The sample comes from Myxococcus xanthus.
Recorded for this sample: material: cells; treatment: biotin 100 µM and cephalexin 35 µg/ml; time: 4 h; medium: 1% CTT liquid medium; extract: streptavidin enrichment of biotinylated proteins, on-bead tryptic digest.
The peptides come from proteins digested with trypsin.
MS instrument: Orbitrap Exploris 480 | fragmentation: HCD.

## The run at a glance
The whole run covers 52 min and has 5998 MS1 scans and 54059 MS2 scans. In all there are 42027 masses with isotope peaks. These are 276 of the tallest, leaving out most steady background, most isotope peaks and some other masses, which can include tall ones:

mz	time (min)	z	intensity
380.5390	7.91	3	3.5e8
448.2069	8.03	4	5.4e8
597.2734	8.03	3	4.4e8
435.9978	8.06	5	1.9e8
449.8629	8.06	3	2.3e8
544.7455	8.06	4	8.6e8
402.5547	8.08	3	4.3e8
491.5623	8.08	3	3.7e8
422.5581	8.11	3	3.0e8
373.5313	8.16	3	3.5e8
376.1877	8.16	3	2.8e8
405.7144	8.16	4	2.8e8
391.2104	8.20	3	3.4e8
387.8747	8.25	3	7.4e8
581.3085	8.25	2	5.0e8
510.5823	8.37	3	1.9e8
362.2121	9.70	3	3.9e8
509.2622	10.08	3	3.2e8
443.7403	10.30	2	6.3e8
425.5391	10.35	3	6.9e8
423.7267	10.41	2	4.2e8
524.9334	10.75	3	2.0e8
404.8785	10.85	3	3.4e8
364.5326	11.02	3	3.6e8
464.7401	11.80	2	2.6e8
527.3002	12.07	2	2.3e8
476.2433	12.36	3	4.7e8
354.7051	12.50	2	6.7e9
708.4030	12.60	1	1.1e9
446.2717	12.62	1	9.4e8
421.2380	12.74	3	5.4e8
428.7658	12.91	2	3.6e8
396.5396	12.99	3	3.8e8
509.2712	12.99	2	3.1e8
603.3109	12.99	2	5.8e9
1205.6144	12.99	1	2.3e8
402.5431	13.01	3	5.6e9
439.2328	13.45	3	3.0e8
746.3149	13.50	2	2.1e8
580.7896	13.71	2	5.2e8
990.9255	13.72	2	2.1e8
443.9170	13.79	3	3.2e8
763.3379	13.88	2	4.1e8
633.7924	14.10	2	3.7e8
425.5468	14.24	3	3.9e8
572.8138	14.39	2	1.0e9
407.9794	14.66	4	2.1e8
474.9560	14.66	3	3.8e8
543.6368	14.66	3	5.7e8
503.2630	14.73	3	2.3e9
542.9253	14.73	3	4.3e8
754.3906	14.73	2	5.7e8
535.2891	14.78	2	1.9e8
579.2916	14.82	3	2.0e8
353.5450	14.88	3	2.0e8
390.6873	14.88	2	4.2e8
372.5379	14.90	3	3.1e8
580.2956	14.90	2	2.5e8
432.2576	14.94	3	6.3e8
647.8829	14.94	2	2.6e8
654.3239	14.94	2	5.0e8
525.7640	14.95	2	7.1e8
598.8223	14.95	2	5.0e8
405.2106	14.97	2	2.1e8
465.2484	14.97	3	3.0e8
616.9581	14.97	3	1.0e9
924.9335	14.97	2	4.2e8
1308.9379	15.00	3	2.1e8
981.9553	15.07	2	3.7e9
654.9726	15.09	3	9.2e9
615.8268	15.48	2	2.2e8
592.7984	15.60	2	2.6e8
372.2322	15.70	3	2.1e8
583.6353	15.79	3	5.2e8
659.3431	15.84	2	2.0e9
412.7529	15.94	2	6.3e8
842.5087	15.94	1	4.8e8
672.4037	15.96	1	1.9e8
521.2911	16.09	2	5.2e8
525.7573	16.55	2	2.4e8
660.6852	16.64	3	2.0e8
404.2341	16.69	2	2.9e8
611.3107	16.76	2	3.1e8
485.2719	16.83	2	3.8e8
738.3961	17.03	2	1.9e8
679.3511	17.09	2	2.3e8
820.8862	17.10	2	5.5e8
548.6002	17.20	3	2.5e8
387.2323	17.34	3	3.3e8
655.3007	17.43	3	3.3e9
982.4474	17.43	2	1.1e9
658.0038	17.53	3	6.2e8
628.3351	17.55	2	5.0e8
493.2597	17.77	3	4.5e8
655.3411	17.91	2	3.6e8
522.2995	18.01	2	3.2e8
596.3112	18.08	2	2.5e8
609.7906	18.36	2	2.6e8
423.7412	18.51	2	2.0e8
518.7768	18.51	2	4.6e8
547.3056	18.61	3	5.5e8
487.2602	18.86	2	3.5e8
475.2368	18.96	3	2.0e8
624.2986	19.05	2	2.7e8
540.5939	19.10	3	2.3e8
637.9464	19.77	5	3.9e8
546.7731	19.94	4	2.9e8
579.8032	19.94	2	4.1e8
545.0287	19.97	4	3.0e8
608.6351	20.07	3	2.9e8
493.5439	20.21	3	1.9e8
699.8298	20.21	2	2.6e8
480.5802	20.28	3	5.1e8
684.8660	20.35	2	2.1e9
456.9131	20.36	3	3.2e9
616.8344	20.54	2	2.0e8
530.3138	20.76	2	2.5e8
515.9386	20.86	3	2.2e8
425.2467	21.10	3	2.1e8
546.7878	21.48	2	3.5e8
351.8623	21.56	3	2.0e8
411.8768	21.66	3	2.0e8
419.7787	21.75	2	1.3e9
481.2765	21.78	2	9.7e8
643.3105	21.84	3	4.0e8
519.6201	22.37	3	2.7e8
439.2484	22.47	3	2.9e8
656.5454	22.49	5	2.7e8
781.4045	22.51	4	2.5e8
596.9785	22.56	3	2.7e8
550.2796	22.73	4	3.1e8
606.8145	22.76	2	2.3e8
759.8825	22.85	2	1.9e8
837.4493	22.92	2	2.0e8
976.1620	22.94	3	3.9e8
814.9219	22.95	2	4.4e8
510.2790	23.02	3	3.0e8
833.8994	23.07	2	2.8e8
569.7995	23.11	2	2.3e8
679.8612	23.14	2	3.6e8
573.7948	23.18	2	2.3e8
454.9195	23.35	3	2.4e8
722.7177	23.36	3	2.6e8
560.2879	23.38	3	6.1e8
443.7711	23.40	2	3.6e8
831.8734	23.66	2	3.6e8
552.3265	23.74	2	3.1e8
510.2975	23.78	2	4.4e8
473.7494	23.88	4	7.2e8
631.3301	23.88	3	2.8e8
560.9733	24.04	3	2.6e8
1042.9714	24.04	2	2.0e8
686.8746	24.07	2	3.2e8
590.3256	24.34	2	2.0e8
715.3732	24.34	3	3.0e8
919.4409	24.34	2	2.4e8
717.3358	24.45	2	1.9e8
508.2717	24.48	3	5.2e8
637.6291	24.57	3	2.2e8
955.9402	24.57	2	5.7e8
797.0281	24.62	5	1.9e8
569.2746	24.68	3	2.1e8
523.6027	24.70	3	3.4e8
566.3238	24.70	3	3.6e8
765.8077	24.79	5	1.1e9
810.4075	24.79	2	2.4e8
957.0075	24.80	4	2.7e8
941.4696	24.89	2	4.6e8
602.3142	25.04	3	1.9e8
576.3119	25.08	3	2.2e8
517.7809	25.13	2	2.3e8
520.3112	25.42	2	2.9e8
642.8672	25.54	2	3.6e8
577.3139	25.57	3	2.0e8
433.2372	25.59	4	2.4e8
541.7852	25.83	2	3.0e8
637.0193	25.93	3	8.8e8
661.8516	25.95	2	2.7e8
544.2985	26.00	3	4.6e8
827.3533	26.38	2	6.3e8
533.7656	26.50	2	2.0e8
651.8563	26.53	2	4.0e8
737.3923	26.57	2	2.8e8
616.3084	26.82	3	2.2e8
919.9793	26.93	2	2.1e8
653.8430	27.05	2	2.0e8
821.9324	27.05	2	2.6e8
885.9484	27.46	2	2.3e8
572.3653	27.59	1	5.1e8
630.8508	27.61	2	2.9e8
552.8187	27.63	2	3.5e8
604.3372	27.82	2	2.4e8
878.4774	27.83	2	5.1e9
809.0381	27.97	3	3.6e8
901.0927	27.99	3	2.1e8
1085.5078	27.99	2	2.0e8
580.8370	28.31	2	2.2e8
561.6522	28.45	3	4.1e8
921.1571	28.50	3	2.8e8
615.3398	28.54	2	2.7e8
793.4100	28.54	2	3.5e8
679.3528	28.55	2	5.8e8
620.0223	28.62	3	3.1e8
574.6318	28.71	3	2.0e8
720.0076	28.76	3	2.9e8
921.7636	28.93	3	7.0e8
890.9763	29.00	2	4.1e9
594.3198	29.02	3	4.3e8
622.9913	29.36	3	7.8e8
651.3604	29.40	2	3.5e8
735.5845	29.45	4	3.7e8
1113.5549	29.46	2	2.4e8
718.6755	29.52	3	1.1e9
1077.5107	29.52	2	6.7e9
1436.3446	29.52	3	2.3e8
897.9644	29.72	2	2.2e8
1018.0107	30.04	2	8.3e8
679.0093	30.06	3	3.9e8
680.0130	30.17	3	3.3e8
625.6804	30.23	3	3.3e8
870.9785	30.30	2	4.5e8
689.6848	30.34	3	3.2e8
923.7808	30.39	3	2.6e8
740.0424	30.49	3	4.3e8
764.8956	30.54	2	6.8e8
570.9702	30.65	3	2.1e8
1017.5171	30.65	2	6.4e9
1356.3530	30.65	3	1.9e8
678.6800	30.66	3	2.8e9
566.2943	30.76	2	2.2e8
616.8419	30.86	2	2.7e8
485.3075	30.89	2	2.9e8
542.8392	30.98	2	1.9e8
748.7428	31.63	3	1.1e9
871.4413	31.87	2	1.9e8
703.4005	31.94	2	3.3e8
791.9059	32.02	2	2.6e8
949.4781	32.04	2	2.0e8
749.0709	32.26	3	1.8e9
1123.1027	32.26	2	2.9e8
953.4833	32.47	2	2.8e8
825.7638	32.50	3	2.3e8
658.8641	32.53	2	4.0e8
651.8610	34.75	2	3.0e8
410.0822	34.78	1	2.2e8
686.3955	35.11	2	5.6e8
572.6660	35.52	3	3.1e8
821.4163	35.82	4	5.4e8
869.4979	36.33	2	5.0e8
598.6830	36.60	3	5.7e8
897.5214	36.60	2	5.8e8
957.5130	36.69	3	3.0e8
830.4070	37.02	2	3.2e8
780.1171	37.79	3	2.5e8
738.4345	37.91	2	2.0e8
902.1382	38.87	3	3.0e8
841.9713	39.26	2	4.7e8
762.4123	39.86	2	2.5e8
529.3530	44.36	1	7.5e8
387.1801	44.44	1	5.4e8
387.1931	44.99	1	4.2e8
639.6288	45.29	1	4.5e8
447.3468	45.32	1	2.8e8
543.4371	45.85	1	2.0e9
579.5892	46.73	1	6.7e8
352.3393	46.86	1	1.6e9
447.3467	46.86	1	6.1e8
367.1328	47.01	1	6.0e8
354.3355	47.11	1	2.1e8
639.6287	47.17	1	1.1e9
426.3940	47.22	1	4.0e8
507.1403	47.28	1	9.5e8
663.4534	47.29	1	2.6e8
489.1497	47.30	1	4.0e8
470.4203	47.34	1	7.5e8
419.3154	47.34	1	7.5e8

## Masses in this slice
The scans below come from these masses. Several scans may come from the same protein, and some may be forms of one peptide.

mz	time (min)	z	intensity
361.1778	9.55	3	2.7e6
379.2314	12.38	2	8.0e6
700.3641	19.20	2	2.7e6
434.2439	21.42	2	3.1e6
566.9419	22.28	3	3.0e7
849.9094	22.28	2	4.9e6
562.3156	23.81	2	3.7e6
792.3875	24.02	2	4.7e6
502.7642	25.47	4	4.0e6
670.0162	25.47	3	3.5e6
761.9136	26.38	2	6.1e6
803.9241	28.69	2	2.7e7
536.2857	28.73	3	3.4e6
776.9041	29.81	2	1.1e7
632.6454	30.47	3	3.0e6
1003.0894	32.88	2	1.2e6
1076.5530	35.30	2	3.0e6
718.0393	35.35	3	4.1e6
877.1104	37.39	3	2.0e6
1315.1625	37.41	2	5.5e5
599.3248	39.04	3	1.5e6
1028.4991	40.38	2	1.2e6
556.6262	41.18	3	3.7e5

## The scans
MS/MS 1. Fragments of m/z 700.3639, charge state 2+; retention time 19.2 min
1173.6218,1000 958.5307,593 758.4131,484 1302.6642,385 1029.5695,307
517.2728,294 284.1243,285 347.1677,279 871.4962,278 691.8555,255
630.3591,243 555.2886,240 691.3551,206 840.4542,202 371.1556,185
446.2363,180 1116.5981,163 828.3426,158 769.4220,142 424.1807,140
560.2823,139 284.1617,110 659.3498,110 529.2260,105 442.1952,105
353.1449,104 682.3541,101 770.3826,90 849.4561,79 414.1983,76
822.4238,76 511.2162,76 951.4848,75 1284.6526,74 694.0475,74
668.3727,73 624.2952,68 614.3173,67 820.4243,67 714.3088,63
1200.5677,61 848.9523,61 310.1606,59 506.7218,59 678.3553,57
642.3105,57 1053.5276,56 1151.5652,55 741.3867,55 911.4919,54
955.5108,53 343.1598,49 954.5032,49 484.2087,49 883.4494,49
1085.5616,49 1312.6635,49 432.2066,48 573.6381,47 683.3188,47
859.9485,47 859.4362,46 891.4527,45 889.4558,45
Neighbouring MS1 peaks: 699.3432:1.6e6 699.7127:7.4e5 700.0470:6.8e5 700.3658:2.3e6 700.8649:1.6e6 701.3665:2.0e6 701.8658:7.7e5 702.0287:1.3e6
Labelled peaks: 347.1677 [y3] | 446.2363 [y4] | 517.2728 [y5] | 630.3591 [y6] | 758.4131 [y7] | 871.4962 [y8] | 958.5307 [y9] | 1029.5695 [y10] | 1116.5981 [y11] | 1173.6218 [y12] | 1302.6642 [y13] | 284.1243 [b3] | 371.1556 [b4] | 442.1952 [b5] | 529.2260 [b6] | 642.3105 [b7] | 883.4494 [b9] | 741.3867 [y7-NH3] | 1284.6526 [y13-H2O] | 353.1449 [b4-H2O] | 424.1807 [b5-H2O] | 511.2162 [b6-H2O] | 624.2952 [b7-H2O] | 343.1598 [a4] | 414.1983 [a5] | 614.3173 [a7] | 691.3551 [prec-H2O++] | 691.8555 [prec-NH3++]
Possible identities:
#1 PEGSASLQLAVGDR 0.99
Protein: Transcriptional regulator (HNV28_12255, A0A7Y4IH90)

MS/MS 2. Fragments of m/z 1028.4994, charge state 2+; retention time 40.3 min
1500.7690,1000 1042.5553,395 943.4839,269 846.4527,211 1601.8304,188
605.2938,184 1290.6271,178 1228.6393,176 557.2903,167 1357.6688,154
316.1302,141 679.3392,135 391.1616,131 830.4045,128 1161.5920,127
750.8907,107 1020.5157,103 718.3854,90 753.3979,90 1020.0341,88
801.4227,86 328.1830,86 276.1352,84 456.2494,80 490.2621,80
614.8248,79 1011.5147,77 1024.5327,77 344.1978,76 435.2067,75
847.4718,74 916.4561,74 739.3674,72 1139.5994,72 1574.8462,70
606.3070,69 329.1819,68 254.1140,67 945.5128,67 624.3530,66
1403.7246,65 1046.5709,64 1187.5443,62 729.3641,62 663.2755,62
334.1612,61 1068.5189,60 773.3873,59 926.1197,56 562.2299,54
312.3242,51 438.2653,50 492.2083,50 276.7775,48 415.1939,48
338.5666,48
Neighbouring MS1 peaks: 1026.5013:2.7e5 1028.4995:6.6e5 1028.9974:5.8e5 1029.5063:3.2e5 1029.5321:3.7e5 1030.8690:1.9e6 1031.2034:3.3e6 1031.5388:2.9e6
Labelled peaks: 334.1612 [y3] | 435.2067 [y4] | 490.2621 [b4] | 605.2938 [b5] | 773.3873 [b7] | 830.4045 [b8] | 943.4839 [b9] | 1042.5553 [b10] | 1228.6393 [b11] | 1357.6688 [b12] | 344.1978 [b3-H2O] | 1024.5327 [b10-H2O] | 391.1616 [int. FQD] | 415.1939 [int. VWE] | 492.2083 [int. TFQD] | 624.3530 [int. PAGLVW]
Possible identities:
#1 LTFQDPAGLVWEYTTSVE 0.99
Protein: Nucleoside triphosphate pyrophosphohydrolase (MXAN_4741, Q1D370)

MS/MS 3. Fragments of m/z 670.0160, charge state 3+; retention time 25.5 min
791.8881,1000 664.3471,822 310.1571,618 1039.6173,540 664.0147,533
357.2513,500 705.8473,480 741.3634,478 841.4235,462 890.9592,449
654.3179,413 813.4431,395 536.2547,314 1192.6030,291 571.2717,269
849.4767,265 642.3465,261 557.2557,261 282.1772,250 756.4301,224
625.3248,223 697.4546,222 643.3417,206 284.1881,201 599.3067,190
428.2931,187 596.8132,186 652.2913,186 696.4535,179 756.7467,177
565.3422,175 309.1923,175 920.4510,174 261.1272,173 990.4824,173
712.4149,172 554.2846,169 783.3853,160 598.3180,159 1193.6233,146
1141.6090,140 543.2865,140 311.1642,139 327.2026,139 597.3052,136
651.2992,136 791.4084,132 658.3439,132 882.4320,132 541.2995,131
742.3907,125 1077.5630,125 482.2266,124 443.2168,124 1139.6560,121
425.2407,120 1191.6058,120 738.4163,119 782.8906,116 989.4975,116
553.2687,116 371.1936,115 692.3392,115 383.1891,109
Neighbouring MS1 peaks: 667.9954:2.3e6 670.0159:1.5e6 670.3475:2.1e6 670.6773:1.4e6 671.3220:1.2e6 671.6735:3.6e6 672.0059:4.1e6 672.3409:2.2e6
Labelled peaks: 357.2513 [y3] | 428.2931 [y4] | 565.3422 [y5] | 712.4149 [y6] | 849.4767 [y7] | 425.2407 [y7++] | 1192.6030 [y10] | 596.8132 [y10++] | 705.8473 [y12++] | 741.3634 [y13++] | 791.8881 [y14++] | 841.4235 [y15++] | 890.9592 [y16++] | 327.2026 [b3] | 782.8906 [y14-H2O++] | 783.3853 [y14-NH3++] | 882.4320 [y16-NH3++] | 309.1923 [b3-H2O] | 664.0147 [prec-H2O+++] | 664.3471 [prec-NH3+++]
Possible identities:
#1 QVVVTASMDDLHFHAPIK 0.99
Protein: Acyl-CoA thioesterase (BHS09_12440, A0AAE6FZ58)

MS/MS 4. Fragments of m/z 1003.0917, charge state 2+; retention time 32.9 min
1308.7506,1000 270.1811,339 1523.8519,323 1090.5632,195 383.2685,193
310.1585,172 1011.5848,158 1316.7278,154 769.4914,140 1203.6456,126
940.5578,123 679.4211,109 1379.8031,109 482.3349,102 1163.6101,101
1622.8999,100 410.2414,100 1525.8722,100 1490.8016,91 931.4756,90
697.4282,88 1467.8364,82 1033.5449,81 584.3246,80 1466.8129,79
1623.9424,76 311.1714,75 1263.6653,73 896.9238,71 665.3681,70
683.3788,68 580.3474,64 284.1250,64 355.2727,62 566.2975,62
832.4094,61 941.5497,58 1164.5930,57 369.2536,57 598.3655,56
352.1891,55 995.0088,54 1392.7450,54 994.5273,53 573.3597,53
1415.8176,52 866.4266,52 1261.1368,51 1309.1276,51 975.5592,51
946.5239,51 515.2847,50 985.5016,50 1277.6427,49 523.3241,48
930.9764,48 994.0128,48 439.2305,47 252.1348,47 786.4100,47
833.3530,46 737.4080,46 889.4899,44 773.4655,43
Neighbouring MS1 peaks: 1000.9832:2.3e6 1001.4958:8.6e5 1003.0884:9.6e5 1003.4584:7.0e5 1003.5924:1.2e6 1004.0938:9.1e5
Labelled peaks: 573.3597 [y5] | 769.4914 [y7] | 940.5578 [y9] | 1011.5848 [y10] | 1308.7506 [y13] | 1379.8031 [y14] | 1466.8129 [y15] | 1523.8519 [y16] | 1622.8999 [y17] | 270.1811 [b3] | 383.2685 [b4] | 482.3349 [b5] | 697.4282 [b8] | 679.4211 [b8-H2O] | 1316.7278 [b15-NH3] | 355.2727 [a4] | 311.1714 [int. NPV] | 369.2536 [int. VLVG]
Possible identities:
#1 GLVLVGSAPTVAGNPVALELK 0.99
Protein: Alpha/beta hydrolase (HNV28_06480, A0A7Y4IF29)

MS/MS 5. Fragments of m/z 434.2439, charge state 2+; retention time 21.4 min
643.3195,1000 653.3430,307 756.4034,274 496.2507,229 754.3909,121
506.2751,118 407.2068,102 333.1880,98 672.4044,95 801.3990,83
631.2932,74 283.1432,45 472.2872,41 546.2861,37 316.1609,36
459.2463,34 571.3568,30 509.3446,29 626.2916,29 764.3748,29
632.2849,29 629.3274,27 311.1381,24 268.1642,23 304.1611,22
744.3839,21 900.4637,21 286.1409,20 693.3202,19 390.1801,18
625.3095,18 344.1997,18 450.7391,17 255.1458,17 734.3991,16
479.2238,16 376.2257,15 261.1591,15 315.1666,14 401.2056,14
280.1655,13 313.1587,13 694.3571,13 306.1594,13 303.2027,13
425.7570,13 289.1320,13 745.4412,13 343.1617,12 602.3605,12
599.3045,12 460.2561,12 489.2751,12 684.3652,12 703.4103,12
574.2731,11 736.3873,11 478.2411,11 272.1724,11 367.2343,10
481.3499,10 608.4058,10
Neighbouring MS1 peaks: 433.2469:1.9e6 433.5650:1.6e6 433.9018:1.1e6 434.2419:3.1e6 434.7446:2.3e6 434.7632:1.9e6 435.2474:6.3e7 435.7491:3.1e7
Labelled peaks: 306.1594 [y2] | 407.2068 [y3] | 506.2751 [y4] | 653.3430 [y5] | 754.3909 [y6] | 289.1320 [y2-NH3] | 390.1801 [y3-NH3] | 736.3873 [y6-H2O] | 344.1997 [b3-H2O]
Possible identities:
#1 LTFVTMR 0.90
Protein: Transcriptional regulator (HNV28_12255, A0A7Y4IH90)
Apparently also in the isolation window: LVGEVGLGDFHR [z=3] - 459.2463 [y3] | 574.2731 [y4] | 631.2932 [y5] | 801.3990 [y7] | 900.4637 [y8]

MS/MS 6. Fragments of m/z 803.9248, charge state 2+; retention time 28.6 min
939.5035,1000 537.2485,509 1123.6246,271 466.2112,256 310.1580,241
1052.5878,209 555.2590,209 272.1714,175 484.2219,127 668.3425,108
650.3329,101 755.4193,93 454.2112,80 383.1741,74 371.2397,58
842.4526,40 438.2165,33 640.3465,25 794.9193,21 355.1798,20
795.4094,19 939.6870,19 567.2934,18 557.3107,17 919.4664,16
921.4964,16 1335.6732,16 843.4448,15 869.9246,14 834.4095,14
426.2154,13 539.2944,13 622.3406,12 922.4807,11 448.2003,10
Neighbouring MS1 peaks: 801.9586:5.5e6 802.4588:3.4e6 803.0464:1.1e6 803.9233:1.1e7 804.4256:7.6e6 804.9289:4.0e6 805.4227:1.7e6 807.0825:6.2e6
Labelled peaks: 272.1714 [y2] | 371.2397 [y3] | 755.4193 [y6] | 842.4526 [y7] | 939.5035 [y8] | 1052.5878 [y9] | 1123.6246 [y10] | 484.2219 [b2] | 555.2590 [b3] | 668.3425 [b4] | 1335.6732 [b10] | 921.4964 [y8-H2O] | 922.4807 [y8-NH3] | 466.2112 [b2-H2O] | 537.2485 [b3-H2O] | 650.3329 [b4-H2O] | 834.4095 [b6-H2O] | 640.3465 [a4] | 794.9193 [prec-H2O++] | 795.4094 [prec-NH3++] | 426.2154 [int. K[+226.0776]A]
Possible identities:
#1 EK[+226.0776]ALPSPTWVPR 0.90
Protein: Nucleoside triphosphate pyrophosphohydrolase (MXAN_4741, Q1D370)

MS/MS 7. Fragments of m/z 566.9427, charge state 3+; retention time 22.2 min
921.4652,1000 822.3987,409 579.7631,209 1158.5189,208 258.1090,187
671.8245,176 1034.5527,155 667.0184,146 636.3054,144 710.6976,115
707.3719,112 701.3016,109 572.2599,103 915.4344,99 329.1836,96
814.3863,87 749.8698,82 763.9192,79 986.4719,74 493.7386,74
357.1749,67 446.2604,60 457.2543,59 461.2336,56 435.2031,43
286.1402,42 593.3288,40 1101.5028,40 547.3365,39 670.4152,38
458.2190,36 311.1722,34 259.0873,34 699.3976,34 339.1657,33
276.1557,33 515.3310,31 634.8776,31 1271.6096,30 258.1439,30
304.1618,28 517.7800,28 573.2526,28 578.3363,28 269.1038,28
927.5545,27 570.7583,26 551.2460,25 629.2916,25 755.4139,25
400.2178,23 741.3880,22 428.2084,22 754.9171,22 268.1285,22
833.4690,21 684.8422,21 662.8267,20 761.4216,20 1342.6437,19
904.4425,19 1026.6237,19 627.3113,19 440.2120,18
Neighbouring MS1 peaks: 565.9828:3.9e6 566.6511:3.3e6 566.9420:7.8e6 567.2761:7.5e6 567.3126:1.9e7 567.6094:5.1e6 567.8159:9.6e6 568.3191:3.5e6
Labelled peaks: 304.1618 [y2] | 435.2031 [y3] | 572.2599 [y4] | 701.3016 [y5] | 814.3863 [y6] | 915.4344 [y7] | 458.2190 [y7++] | 986.4719 [y8] | 493.7386 [y8++] | 1101.5028 [y9] | 551.2460 [y9++] | 1158.5189 [y10] | 579.7631 [y10++] | 1271.6096 [y11] | 636.3054 [y11++] | 1342.6437 [y12] | 671.8245 [y12++] | 749.8698 [y14++] | 258.1090 [b3] | 357.1749 [b4] | 428.2084 [b5] | 570.7583 [y10-H2O++] | 662.8267 [y12-H2O++] | 339.1657 [b4-H2O] | 329.1836 [a4] | 400.2178 [a5] | 268.1285 [int. EGV-H2O] | 286.1402 [int. EGV]
Possible identities:
#1 AEGVALGDATLEHMER 0.99
Protein: Nucleoside triphosphate pyrophosphohydrolase (MXAN_4741, Q1D370)
Apparently also in the isolation window: VLVDNFGIEK [z=2] - 276.1557 [y2] | 446.2604 [y4] | 593.3288 [y5] | 707.3719 [y6] | 822.3987 [y7] | 921.4652 [y8] | 1034.5527 [y9]

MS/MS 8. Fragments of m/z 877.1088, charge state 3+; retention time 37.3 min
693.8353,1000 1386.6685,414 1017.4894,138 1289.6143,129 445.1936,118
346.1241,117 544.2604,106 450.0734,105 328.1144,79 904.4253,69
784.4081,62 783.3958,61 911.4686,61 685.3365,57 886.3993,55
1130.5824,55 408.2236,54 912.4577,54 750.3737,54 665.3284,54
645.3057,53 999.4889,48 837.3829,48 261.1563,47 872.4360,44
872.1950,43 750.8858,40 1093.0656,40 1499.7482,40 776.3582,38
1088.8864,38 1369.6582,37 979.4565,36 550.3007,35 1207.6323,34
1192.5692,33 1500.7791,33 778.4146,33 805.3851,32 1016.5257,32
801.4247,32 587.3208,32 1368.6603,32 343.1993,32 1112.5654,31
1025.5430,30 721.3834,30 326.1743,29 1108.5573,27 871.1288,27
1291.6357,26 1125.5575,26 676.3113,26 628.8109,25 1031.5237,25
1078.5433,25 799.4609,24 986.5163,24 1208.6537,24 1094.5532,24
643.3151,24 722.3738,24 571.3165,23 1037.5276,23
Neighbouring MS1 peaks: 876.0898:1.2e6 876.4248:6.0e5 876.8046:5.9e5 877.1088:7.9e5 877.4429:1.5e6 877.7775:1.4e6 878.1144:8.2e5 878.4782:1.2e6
Labelled peaks: 261.1563 [y3] | 408.2236 [y4] | 550.3007 [y6] | 665.3284 [y7] | 778.4146 [y8] | 1192.5692 [y12] | 1289.6143 [y13] | 645.3057 [y13++] | 1386.6685 [y14] | 693.8353 [y14++] | 1499.7482 [y15] | 750.3737 [y15++] | 1093.0656 [y21++] | 346.1241 [b3] | 445.1936 [b4] | 544.2604 [b5] | 776.3582 [b7] | 904.4253 [b8] | 1017.4894 [b9] | 1130.5824 [b10] | 1368.6603 [y14-H2O] | 1369.6582 [y14-NH3] | 328.1144 [b3-H2O] | 886.3993 [b8-H2O] | 999.4889 [b9-H2O] | 1112.5654 [b10-H2O] | 343.1993 [int. TQL]
Possible identities:
#1 DTEVVMTQLILPPDANNLDAAFGGK 0.99
Protein: Acyl-CoA thioesterase (BHS09_12440, A0AAE6FZ58)

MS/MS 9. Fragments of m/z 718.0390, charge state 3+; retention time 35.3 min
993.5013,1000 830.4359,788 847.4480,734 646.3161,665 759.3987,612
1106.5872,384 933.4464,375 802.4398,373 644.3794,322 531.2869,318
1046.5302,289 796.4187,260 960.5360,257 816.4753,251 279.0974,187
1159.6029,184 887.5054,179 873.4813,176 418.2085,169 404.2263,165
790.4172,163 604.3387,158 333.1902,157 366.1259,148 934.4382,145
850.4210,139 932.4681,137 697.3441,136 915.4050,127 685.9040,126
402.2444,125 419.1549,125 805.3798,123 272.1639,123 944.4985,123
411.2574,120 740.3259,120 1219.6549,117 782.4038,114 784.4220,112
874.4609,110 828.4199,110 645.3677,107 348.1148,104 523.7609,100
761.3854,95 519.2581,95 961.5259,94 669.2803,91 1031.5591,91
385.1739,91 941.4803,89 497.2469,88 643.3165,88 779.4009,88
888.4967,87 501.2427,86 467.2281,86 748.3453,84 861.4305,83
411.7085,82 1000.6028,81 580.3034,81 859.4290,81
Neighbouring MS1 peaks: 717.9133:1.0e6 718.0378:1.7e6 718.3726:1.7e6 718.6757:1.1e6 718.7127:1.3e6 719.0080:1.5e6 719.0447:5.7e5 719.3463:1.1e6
Labelled peaks: 644.3794 [y6] | 802.4398 [y8] | 873.4813 [y9] | 944.4985 [y10] | 748.3453 [b7] | 861.4305 [b8] | 932.4681 [b9] | 784.4220 [y8-H2O]
Possible identities:
#1 YEDGGILIAFEAAGTPTTGLR 0.90
Protein: Nucleoside triphosphate pyrophosphohydrolase (MXAN_4741, Q1D370)
Apparently also in the isolation window: YDSAPATDGSGTALGWTVAWK [z=3] - 279.0974 [b2] | 333.1902 [y2] | 366.1259 [b3] | 404.2263 [y3] | 604.3387 [y5] | 790.4172 [y6] | 847.4480 [y7] | 1031.5591 [y9]

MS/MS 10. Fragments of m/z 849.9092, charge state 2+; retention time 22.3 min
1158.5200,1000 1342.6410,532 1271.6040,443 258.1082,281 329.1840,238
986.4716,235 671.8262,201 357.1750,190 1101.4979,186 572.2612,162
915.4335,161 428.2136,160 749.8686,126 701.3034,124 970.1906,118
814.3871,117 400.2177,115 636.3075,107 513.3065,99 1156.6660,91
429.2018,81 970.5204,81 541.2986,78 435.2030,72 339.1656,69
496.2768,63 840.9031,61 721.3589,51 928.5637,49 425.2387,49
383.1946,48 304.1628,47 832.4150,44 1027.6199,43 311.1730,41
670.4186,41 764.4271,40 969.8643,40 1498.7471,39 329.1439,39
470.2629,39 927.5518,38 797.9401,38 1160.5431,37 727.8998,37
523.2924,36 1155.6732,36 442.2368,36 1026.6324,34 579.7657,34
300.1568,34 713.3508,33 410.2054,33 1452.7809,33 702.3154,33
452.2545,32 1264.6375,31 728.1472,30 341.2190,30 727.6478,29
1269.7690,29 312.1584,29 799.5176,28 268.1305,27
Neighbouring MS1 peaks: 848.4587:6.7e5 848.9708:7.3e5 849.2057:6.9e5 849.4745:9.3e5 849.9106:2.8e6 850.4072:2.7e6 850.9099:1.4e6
The same neutral mass as scan 7, in a different charge state and at about the same time. Shared peaks include scan 7's y9, y10, y10++, y11, y11++, y12, y12++ and y14++.
Labelled peaks: 304.1628 [y2] | 435.2030 [y3] | 572.2612 [y4] | 701.3034 [y5] | 814.3871 [y6] | 915.4335 [y7] | 986.4716 [y8] | 1101.4979 [y9] | 1158.5200 [y10] | 579.7657 [y10++] | 1271.6040 [y11] | 636.3075 [y11++] | 1342.6410 [y12] | 671.8262 [y12++] | 721.3589 [y13++] | 749.8686 [y14++] | 258.1082 [b3] | 357.1750 [b4] | 428.2136 [b5] | 541.2986 [b6] | 713.3508 [b8] | 339.1656 [b4-H2O] | 410.2054 [b5-H2O] | 523.2924 [b6-H2O] | 329.1840 [a4] | 400.2177 [a5] | 513.3065 [a6] | 840.9031 [prec-H2O++] | 341.2190 [int. GVAL]
Possible identities:
#1 AEGVALGDATLEHMER 0.99
Protein: Nucleoside triphosphate pyrophosphohydrolase (MXAN_4741, Q1D370)

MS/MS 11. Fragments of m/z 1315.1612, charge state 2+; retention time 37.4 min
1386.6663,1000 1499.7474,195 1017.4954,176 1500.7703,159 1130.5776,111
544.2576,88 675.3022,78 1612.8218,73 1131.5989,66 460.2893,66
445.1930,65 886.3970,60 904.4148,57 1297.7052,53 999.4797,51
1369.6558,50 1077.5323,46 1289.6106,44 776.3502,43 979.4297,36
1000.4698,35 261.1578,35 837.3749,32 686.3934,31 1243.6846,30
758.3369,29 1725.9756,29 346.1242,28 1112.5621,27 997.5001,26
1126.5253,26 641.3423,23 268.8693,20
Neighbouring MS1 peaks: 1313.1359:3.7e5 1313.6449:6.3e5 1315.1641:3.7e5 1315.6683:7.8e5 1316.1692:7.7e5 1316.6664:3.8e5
Same neutral mass as scan 8, at another charge and at about the same time. Recurring here: scan 8's b7, b8, b9, b10, y3, y13, y14 and y15.
Labelled peaks: 261.1578 [y3] | 1077.5323 [y11] | 1289.6106 [y13] | 1386.6663 [y14] | 1499.7474 [y15] | 1612.8218 [y16] | 346.1242 [b3] | 445.1930 [b4] | 544.2576 [b5] | 675.3022 [b6] | 776.3502 [b7] | 904.4148 [b8] | 1017.4954 [b9] | 1130.5776 [b10] | 758.3369 [b7-H2O] | 886.3970 [b8-H2O] | 999.4797 [b9-H2O] | 1000.4698 [b9-NH3] | 1112.5621 [b10-H2O]
Possible identities:
#1 DTEVVMTQLILPPDANNLDAAFGGK 0.99
Protein: Acyl-CoA thioesterase (BHS09_12440, A0AAE6FZ58)

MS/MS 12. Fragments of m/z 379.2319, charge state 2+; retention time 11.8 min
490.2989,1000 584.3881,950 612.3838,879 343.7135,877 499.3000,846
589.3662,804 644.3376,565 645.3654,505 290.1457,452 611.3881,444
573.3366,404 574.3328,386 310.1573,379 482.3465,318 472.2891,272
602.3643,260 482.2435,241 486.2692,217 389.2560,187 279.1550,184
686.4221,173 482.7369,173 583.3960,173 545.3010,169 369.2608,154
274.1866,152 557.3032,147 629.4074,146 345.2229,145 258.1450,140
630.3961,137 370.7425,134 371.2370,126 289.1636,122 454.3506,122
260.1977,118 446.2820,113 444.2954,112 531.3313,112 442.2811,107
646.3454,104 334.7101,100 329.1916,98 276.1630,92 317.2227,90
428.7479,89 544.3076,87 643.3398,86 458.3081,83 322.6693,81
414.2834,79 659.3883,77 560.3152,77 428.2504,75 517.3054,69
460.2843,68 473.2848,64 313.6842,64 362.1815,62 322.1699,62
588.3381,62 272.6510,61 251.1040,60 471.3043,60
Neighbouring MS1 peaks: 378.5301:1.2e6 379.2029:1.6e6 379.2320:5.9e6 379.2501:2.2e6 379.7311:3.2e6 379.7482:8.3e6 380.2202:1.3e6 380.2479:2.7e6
Labelled peaks: 389.2560 [y3] | 490.2989 [y4] | 589.3662 [y5] | 686.4221 [y6] | 343.7135 [y6++] | 371.2370 [y3-H2O] | 472.2891 [y4-H2O] | 334.7101 [y6-H2O++]
Possible identities:
#1 APVTTLR 0.65
#2 something else 0.35
Protein: Nucleoside triphosphate pyrophosphohydrolase (MXAN_4741, Q1D370), if the peptide is right
Apparently also in the isolation window: RATIGLK [z=2] - 260.1977 [y2] | 329.1916 [b3] | 442.2811 [b4] | 499.3000 [b5] | 612.3838 [b6]

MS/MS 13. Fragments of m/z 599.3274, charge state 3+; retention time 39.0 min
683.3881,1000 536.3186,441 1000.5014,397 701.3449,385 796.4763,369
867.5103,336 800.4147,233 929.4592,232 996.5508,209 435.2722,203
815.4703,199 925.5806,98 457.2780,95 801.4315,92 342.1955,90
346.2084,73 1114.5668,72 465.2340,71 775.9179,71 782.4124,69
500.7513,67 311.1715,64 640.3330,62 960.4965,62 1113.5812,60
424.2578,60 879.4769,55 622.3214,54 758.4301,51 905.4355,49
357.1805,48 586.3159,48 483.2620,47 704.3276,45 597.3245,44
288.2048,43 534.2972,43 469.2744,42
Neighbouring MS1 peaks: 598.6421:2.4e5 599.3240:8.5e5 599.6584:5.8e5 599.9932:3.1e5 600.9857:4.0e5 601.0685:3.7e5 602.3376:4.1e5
Labelled peaks: 288.2048 [y2] | 435.2722 [y3] | 536.3186 [y4] | 683.3881 [y5] | 342.1955 [y5++] | 796.4763 [y6] | 867.5103 [y7] | 996.5508 [y8] | 457.2780 [b5] | 586.3159 [b6] | 701.3449 [b7] | 800.4147 [b8] | 929.4592 [b9] | 465.2340 [b9++] | 1000.5014 [b10] | 500.7513 [b10++] | 1113.5812 [b11] | 782.4124 [b8-H2O] | 622.3214 [b12-NH3++]
Possible identities:
#1 KVASAEDVEAIFTFLR 0.90
Protein: Transcriptional regulator (HNV28_12255, A0A7Y4IH90)

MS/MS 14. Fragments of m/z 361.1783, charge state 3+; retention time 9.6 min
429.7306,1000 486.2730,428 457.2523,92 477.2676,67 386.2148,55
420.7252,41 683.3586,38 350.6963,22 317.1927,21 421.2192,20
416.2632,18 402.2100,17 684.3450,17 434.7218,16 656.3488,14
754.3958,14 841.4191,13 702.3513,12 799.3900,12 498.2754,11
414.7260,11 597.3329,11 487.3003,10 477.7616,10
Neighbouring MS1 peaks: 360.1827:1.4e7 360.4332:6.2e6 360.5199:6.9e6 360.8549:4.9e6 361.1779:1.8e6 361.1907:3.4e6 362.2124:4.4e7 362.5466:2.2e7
Labelled peaks: 799.3900 [y7]
Possible identities:
#1 GQPGMAEVHR 0.60
#2 something else 0.40
Protein: Glutamine-dependent NAD(+) synthetase (nadE, Q84FA9), if the peptide is right

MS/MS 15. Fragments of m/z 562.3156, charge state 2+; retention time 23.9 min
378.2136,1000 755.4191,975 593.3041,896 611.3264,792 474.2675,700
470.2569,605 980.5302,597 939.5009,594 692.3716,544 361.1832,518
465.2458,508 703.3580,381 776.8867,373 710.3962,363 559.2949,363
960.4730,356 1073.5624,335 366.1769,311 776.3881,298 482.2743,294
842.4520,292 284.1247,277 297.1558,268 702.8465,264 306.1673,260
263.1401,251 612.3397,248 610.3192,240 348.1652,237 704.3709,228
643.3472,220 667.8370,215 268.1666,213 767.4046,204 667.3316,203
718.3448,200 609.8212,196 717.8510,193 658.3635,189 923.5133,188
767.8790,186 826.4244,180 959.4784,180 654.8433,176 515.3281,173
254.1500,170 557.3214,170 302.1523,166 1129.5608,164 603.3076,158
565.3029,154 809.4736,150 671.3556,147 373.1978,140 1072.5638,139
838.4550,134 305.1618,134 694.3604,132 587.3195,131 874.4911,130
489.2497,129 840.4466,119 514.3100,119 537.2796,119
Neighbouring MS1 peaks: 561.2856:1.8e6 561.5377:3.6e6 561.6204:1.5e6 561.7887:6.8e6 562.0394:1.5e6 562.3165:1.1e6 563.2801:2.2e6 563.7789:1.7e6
Against scan 6, this peptide measures about 483.22 Da lighter. Shared peaks include that scan's y6, y7 and y8.
Labelled peaks: 557.3214 [y4] | 658.3635 [y5] | 755.4191 [y6] | 378.2136 [y6++] | 842.4520 [y7] | 939.5009 [y8] | 470.2569 [y8++]
Possible identities:
#1 ALPSPTWVPR 0.99
Protein: Nucleoside triphosphate pyrophosphohydrolase (MXAN_4741, Q1D370)

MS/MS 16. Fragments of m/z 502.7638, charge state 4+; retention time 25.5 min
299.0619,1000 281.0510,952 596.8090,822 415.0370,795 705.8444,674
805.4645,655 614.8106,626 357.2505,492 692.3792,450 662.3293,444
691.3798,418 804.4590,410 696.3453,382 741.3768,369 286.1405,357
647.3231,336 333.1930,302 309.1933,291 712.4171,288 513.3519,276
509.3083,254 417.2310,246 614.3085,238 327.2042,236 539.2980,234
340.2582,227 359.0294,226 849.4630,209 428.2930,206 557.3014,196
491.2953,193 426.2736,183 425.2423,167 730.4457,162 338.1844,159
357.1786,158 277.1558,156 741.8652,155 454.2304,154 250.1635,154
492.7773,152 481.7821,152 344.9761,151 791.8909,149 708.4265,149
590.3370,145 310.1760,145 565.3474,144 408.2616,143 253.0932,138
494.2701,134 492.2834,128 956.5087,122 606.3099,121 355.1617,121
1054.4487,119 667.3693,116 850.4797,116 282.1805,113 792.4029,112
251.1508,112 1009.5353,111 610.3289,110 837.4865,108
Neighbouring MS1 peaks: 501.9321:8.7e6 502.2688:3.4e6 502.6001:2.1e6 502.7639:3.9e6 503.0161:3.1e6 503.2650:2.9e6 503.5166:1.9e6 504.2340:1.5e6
Same neutral mass as scan 3, in a different charge state and at about the same time. The peaks in common include that scan's y3, y4, y5, y6, y7++, y10++, y12++ and y14++.
Labelled peaks: 357.2505 [y3] | 428.2930 [y4] | 565.3474 [y5] | 712.4171 [y6] | 425.2423 [y7++] | 481.7821 [y8++] | 539.2980 [y9++] | 596.8090 [y10++] | 662.3293 [y11++] | 705.8444 [y12++] | 791.8909 [y14++] | 327.2042 [b3] | 426.2736 [b4] | 309.1933 [b3-H2O] | 310.1760 [b3-NH3] | 408.2616 [b4-H2O] | 509.3083 [b5-H2O] | 282.1805 [int. API]
Possible identities:
#1 QVVVTASMDDLHFHAPIK 0.99
Protein: Acyl-CoA thioesterase (BHS09_12440, A0AAE6FZ58)

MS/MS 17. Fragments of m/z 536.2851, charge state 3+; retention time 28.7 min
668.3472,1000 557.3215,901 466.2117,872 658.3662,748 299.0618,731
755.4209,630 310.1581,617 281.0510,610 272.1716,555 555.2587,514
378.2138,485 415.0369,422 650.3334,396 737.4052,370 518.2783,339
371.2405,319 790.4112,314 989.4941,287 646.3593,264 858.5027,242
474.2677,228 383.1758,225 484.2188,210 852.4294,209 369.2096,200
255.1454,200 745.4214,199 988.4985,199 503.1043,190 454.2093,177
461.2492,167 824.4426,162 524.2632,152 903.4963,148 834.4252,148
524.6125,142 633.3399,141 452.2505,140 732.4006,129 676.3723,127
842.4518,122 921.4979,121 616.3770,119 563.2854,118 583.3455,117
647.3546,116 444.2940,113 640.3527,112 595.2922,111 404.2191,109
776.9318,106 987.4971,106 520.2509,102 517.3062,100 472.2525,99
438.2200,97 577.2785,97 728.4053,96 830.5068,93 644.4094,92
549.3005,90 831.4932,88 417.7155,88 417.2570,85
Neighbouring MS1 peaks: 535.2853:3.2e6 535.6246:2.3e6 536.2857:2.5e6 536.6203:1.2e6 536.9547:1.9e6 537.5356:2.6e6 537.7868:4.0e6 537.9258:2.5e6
The same neutral mass as scan 6, at another charge and at about the same time. Shared peaks include that scan's b2, b3, b4, y2, y3, y6 and y7.
Labelled peaks: 272.1716 [y2] | 371.2405 [y3] | 557.3215 [y4] | 658.3662 [y5] | 755.4209 [y6] | 378.2138 [y6++] | 842.4518 [y7] | 484.2188 [b2] | 555.2587 [b3] | 668.3472 [b4] | 852.4294 [b6] | 255.1454 [y2-NH3] | 640.3527 [y5-H2O] | 737.4052 [y6-H2O] | 369.2096 [y6-H2O++] | 824.4426 [y7-H2O] | 921.4979 [y8-H2O] | 461.2492 [y8-H2O++] | 466.2117 [b2-H2O] | 650.3334 [b4-H2O] | 834.4252 [b6-H2O] | 417.7155 [b6-H2O++]
Possible identities:
#1 EK[+226.0776]ALPSPTWVPR 0.65
#2 something else 0.35
Protein: Nucleoside triphosphate pyrophosphohydrolase (MXAN_4741, Q1D370), if the peptide is right

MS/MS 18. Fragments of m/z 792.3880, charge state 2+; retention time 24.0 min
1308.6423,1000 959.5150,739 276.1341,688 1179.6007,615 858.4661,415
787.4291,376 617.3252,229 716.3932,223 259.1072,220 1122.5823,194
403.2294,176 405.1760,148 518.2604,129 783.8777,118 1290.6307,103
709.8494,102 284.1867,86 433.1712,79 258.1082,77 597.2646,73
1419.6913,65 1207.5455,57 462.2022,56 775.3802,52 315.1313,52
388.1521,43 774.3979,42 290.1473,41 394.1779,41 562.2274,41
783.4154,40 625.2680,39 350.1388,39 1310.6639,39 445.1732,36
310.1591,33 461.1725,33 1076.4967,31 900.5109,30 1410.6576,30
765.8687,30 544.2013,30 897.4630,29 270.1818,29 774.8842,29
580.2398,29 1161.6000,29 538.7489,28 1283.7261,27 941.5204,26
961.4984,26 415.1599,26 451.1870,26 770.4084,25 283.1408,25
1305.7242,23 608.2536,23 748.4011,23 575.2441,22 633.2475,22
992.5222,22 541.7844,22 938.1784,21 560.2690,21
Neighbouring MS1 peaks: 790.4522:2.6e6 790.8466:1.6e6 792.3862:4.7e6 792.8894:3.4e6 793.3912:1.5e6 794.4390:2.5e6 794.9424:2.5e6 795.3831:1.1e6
Labelled peaks: 290.1473 [y2] | 403.2294 [y3] | 518.2604 [y4] | 617.3252 [y5] | 716.3932 [y6] | 787.4291 [y7] | 858.4661 [y8] | 959.5150 [y9] | 1122.5823 [y10] | 1179.6007 [y11] | 1308.6423 [y12] | 276.1341 [b2] | 405.1760 [b3] | 462.2022 [b4] | 625.2680 [b5] | 770.4084 [y7-NH3] | 1161.6000 [y11-H2O] | 1290.6307 [y12-H2O] | 709.8494 [y13-H2O++] | 259.1072 [b2-NH3] | 388.1521 [b3-NH3] | 445.1732 [b4-NH3] | 597.2646 [a5] | 783.8777 [prec-NH3++] | 258.1082 [int. QE] | 270.1818 [int. AVV] | 315.1313 [int. QEG]
Possible identities:
#1 FQEGYTAAVVDLDR 0.99
Protein: Glutamine-dependent NAD(+) synthetase (nadE, Q84FA9)

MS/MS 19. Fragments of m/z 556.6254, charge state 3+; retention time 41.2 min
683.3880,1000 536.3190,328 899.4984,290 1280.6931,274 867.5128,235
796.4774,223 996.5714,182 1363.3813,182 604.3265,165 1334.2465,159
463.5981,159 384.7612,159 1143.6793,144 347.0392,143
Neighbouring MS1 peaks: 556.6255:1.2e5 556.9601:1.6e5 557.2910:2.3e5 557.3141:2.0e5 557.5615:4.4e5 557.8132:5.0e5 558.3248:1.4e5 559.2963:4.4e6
Compared with scan 13, this peptide measures about 128.11 Da lighter. Recurring here: scan 13's y4, y5, y6 and y7.
Labelled peaks: 536.3190 [y4] | 683.3880 [y5] | 796.4774 [y6] | 867.5128 [y7]
Possible identities:
#1 VASAEDVEAIFTFLR 0.90
Protein: Transcriptional regulator (HNV28_12255, A0A7Y4IH90)

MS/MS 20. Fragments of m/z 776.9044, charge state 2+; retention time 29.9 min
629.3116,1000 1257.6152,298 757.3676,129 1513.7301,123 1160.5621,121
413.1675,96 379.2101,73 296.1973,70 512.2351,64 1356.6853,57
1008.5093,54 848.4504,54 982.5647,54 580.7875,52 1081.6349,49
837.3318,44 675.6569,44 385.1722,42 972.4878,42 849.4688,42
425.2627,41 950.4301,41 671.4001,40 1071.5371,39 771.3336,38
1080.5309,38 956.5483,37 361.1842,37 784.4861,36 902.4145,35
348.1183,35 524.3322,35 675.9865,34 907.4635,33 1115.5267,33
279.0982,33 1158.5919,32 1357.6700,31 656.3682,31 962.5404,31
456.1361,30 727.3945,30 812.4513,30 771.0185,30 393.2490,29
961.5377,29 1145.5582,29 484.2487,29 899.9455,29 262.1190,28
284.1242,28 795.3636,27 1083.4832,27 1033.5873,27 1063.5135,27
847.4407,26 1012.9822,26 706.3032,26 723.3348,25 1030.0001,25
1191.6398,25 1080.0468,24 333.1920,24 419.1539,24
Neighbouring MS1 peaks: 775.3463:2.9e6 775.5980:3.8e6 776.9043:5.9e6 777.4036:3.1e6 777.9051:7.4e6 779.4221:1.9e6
Labelled peaks: 361.1842 [y3] | 706.3032 [y6] | 837.3318 [y7] | 950.4301 [y8] | 1063.5135 [y9] | 1160.5621 [y10] | 580.7875 [y10++] | 1257.6152 [y11] | 629.3116 [y11++] | 1356.6853 [y12] | 296.1973 [b3] | 393.2490 [b4]
Possible identities:
#1 VPVPPLLMETDADR 0.99
Protein: Acyl-CoA thioesterase (BHS09_12440, A0AAE6FZ58)

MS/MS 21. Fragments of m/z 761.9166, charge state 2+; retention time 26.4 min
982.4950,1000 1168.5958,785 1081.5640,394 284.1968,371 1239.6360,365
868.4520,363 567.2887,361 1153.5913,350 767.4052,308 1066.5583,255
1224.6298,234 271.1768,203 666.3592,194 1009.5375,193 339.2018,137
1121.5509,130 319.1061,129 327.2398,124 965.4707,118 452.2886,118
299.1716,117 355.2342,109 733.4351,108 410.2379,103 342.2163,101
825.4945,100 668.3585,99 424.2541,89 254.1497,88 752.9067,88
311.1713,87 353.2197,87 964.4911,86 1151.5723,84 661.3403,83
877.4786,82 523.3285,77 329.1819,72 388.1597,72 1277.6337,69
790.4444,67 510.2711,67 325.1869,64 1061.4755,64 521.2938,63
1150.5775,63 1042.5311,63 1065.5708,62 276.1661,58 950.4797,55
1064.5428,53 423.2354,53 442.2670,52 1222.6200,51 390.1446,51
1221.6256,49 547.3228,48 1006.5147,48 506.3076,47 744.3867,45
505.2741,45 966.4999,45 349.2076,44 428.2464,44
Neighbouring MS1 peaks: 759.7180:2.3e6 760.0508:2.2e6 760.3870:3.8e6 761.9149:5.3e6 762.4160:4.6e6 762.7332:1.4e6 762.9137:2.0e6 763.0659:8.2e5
Labelled peaks: 276.1661 [y2] | 423.2354 [y3] | 510.2711 [y4] | 567.2887 [y5] | 666.3592 [y6] | 767.4052 [y7] | 868.4520 [y8] | 982.4950 [y9] | 1081.5640 [y10] | 1168.5958 [y11] | 1239.6360 [y12] | 284.1968 [b3] | 355.2342 [b4] | 442.2670 [b5] | 964.4911 [y9-H2O] | 965.4707 [y9-NH3] | 1064.5428 [y10-NH3] | 1150.5775 [y11-H2O] | 1151.5723 [y11-NH3] | 1221.6256 [y12-H2O] | 424.2541 [b5-H2O] | 523.3285 [b6-H2O] | 327.2398 [a4] | 752.9067 [prec-H2O++] | 329.1819 [int. GLAS] | 1222.6200 [y12-H2O isotope]
Possible identities:
#1 LGLASVNTTVGSFTR 0.99
Protein: Glutamine-dependent NAD(+) synthetase (nadE, Q84FA9)

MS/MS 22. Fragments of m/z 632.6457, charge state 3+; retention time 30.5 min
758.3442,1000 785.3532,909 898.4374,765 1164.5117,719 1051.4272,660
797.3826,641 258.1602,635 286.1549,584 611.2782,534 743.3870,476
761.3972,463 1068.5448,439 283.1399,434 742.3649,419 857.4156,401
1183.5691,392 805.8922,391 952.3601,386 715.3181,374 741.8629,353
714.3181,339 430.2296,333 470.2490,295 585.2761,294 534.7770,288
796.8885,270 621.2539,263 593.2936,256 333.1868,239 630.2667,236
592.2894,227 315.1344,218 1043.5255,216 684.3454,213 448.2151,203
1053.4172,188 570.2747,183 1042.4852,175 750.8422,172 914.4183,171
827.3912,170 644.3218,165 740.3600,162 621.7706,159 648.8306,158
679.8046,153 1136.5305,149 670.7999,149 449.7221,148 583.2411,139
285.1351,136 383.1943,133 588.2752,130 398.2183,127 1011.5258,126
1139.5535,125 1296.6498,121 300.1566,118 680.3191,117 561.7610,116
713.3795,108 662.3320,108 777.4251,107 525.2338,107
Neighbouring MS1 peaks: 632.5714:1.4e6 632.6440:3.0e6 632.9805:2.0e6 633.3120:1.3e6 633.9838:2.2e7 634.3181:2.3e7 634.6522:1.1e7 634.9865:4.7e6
Labelled peaks: 333.1868 [y3] | 470.2490 [y4] | 585.2761 [y5] | 714.3181 [y6] | 785.3532 [y7] | 898.4374 [y8] | 449.7221 [y8++] | 1011.5258 [y9] | 1068.5448 [y10] | 534.7770 [y10++] | 1183.5691 [y11] | 592.2894 [y11++] | 1296.6498 [y12] | 648.8306 [y12++] | 684.3454 [y13++] | 741.8629 [y14++] | 805.8922 [y15++] | 286.1549 [b2] | 796.8885 [y15-H2O++] | 797.3826 [y15-NH3++] | 258.1602 [a2] | 300.1566 [int. DAL] | 742.3649 [y14++ isotope]
Possible identities:
#1 VWQDALDGLLAEDHSAR 0.99
Protein: Alpha/beta hydrolase (HNV28_06480, A0A7Y4IF29)

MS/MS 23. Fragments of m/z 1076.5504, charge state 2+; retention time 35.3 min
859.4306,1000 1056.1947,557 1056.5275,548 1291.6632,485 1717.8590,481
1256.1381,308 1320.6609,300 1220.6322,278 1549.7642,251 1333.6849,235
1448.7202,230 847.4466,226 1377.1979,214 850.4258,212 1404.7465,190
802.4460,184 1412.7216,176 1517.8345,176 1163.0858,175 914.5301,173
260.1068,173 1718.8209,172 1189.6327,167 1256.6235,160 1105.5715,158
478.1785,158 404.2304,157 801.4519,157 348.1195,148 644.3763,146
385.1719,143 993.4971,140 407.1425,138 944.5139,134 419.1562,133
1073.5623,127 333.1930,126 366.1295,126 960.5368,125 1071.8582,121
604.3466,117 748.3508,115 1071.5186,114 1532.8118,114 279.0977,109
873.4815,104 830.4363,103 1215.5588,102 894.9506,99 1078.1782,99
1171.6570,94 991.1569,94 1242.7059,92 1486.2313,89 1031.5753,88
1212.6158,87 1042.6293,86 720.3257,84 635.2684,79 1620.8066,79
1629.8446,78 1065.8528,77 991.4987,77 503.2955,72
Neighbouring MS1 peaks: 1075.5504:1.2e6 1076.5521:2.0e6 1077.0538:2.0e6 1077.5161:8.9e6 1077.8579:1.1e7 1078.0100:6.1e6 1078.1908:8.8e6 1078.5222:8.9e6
Same neutral mass as scan 9, in a different charge state and at about the same time. Shared peaks include scan 9's b7, y6, y8, y9 and y10.
Labelled peaks: 644.3763 [y6] | 802.4460 [y8] | 873.4815 [y9] | 944.5139 [y10] | 1073.5623 [y11] | 1220.6322 [y12] | 1291.6632 [y13] | 1404.7465 [y14] | 1517.8345 [y15] | 635.2684 [b6] | 748.3508 [b7] | 1056.5275 [y11-NH3]
Possible identities:
#1 YEDGGILIAFEAAGTPTTGLR 0.90
Protein: Nucleoside triphosphate pyrophosphohydrolase (MXAN_4741, Q1D370)
Apparently also in the isolation window: YDSAPATDGSGTALGWTVAWK [z=2] - 279.0977 [b2] | 333.1930 [y2] | 366.1295 [b3] | 404.2304 [y3] | 503.2955 [y4] | 604.3466 [y5] | 847.4466 [y7] | 960.5368 [y8] | 1031.5753 [y9] | 1189.6327 [y11] | 1333.6849 [y13] | 1448.7202 [y14] | 1549.7642 [y15] | 1620.8066 [y16] | 1717.8590 [y17]

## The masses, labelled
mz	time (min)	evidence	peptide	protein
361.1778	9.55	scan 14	GQPGMAEVHR (uncertain)	nadE, if the peptide is right
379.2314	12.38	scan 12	APVTTLR (uncertain)	Nucleoside triphosphate pyrophosphohydrolase (Q1D370), if the peptide is right
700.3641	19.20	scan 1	PEGSASLQLAVGDR	Transcriptional regulator (A0A7Y4IH90)
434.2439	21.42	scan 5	LTFVTMR	Transcriptional regulator (A0A7Y4IH90)
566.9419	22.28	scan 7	AEGVALGDATLEHMER	Nucleoside triphosphate pyrophosphohydrolase (Q1D370)
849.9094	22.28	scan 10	AEGVALGDATLEHMER	Nucleoside triphosphate pyrophosphohydrolase (Q1D370)
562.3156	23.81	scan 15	ALPSPTWVPR	Nucleoside triphosphate pyrophosphohydrolase (Q1D370)
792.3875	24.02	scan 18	FQEGYTAAVVDLDR	nadE
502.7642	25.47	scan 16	QVVVTASMDDLHFHAPIK	Acyl-CoA thioesterase (A0AAE6FZ58)
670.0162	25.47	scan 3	QVVVTASMDDLHFHAPIK	Acyl-CoA thioesterase (A0AAE6FZ58)
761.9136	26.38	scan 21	LGLASVNTTVGSFTR	nadE
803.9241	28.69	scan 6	EK[+226.0776]ALPSPTWVPR	Nucleoside triphosphate pyrophosphohydrolase (Q1D370)
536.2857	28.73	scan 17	EK[+226.0776]ALPSPTWVPR (uncertain)	Nucleoside triphosphate pyrophosphohydrolase (Q1D370), if the peptide is right
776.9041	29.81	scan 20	VPVPPLLMETDADR	Acyl-CoA thioesterase (A0AAE6FZ58)
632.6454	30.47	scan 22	VWQDALDGLLAEDHSAR	Alpha/beta hydrolase (A0A7Y4IF29)
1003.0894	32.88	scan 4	GLVLVGSAPTVAGNPVALELK	Alpha/beta hydrolase (A0A7Y4IF29)
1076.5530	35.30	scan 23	YEDGGILIAFEAAGTPTTGLR	Nucleoside triphosphate pyrophosphohydrolase (Q1D370)
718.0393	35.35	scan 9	YEDGGILIAFEAAGTPTTGLR	Nucleoside triphosphate pyrophosphohydrolase (Q1D370)
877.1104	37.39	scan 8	DTEVVMTQLILPPDANNLDAAFGGK	Acyl-CoA thioesterase (A0AAE6FZ58)
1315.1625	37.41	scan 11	DTEVVMTQLILPPDANNLDAAFGGK	Acyl-CoA thioesterase (A0AAE6FZ58)
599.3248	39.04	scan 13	KVASAEDVEAIFTFLR	Transcriptional regulator (A0A7Y4IH90)
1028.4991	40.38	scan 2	LTFQDPAGLVWEYTTSVE	Nucleoside triphosphate pyrophosphohydrolase (Q1D370)
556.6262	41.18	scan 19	VASAEDVEAIFTFLR	Transcriptional regulator (A0A7Y4IH90)

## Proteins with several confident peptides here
- Scans 1, 5, 13 and 19: 4 peptides of Transcriptional regulator (HNV28_12255, A0A7Y4IH90). These scans cover residues 2-15, 39-45 and 67-82 of its 317 residues.
- Scans 2, 6, 7, 9, 10, 15 and 23: 5 peptides of Nucleoside triphosphate pyrophosphohydrolase (MXAN_4741, Q1D370). These scans cover residues 248-263, 272-283, 325-345 and 379-396 of its 396 residues. Scans 12 and 17 may belong here too.
- Scans 3, 8, 11, 16 and 20: 3 peptides of Acyl-CoA thioesterase (BHS09_12440, A0AAE6FZ58). These scans cover residues 11-35, 54-71 and 126-139 of its 172 residues.
- Scans 4 and 22: 2 peptides of Alpha/beta hydrolase (HNV28_06480, A0A7Y4IF29). These scans cover residues 164-184 and 230-246 of its 314 residues.
- Scans 18 and 21: 2 peptides of Glutamine-dependent NAD(+) synthetase (nadE, Q84FA9). These scans cover residues 6-20 and 246-259 of its 630 residues. Scan 14 may belong here too.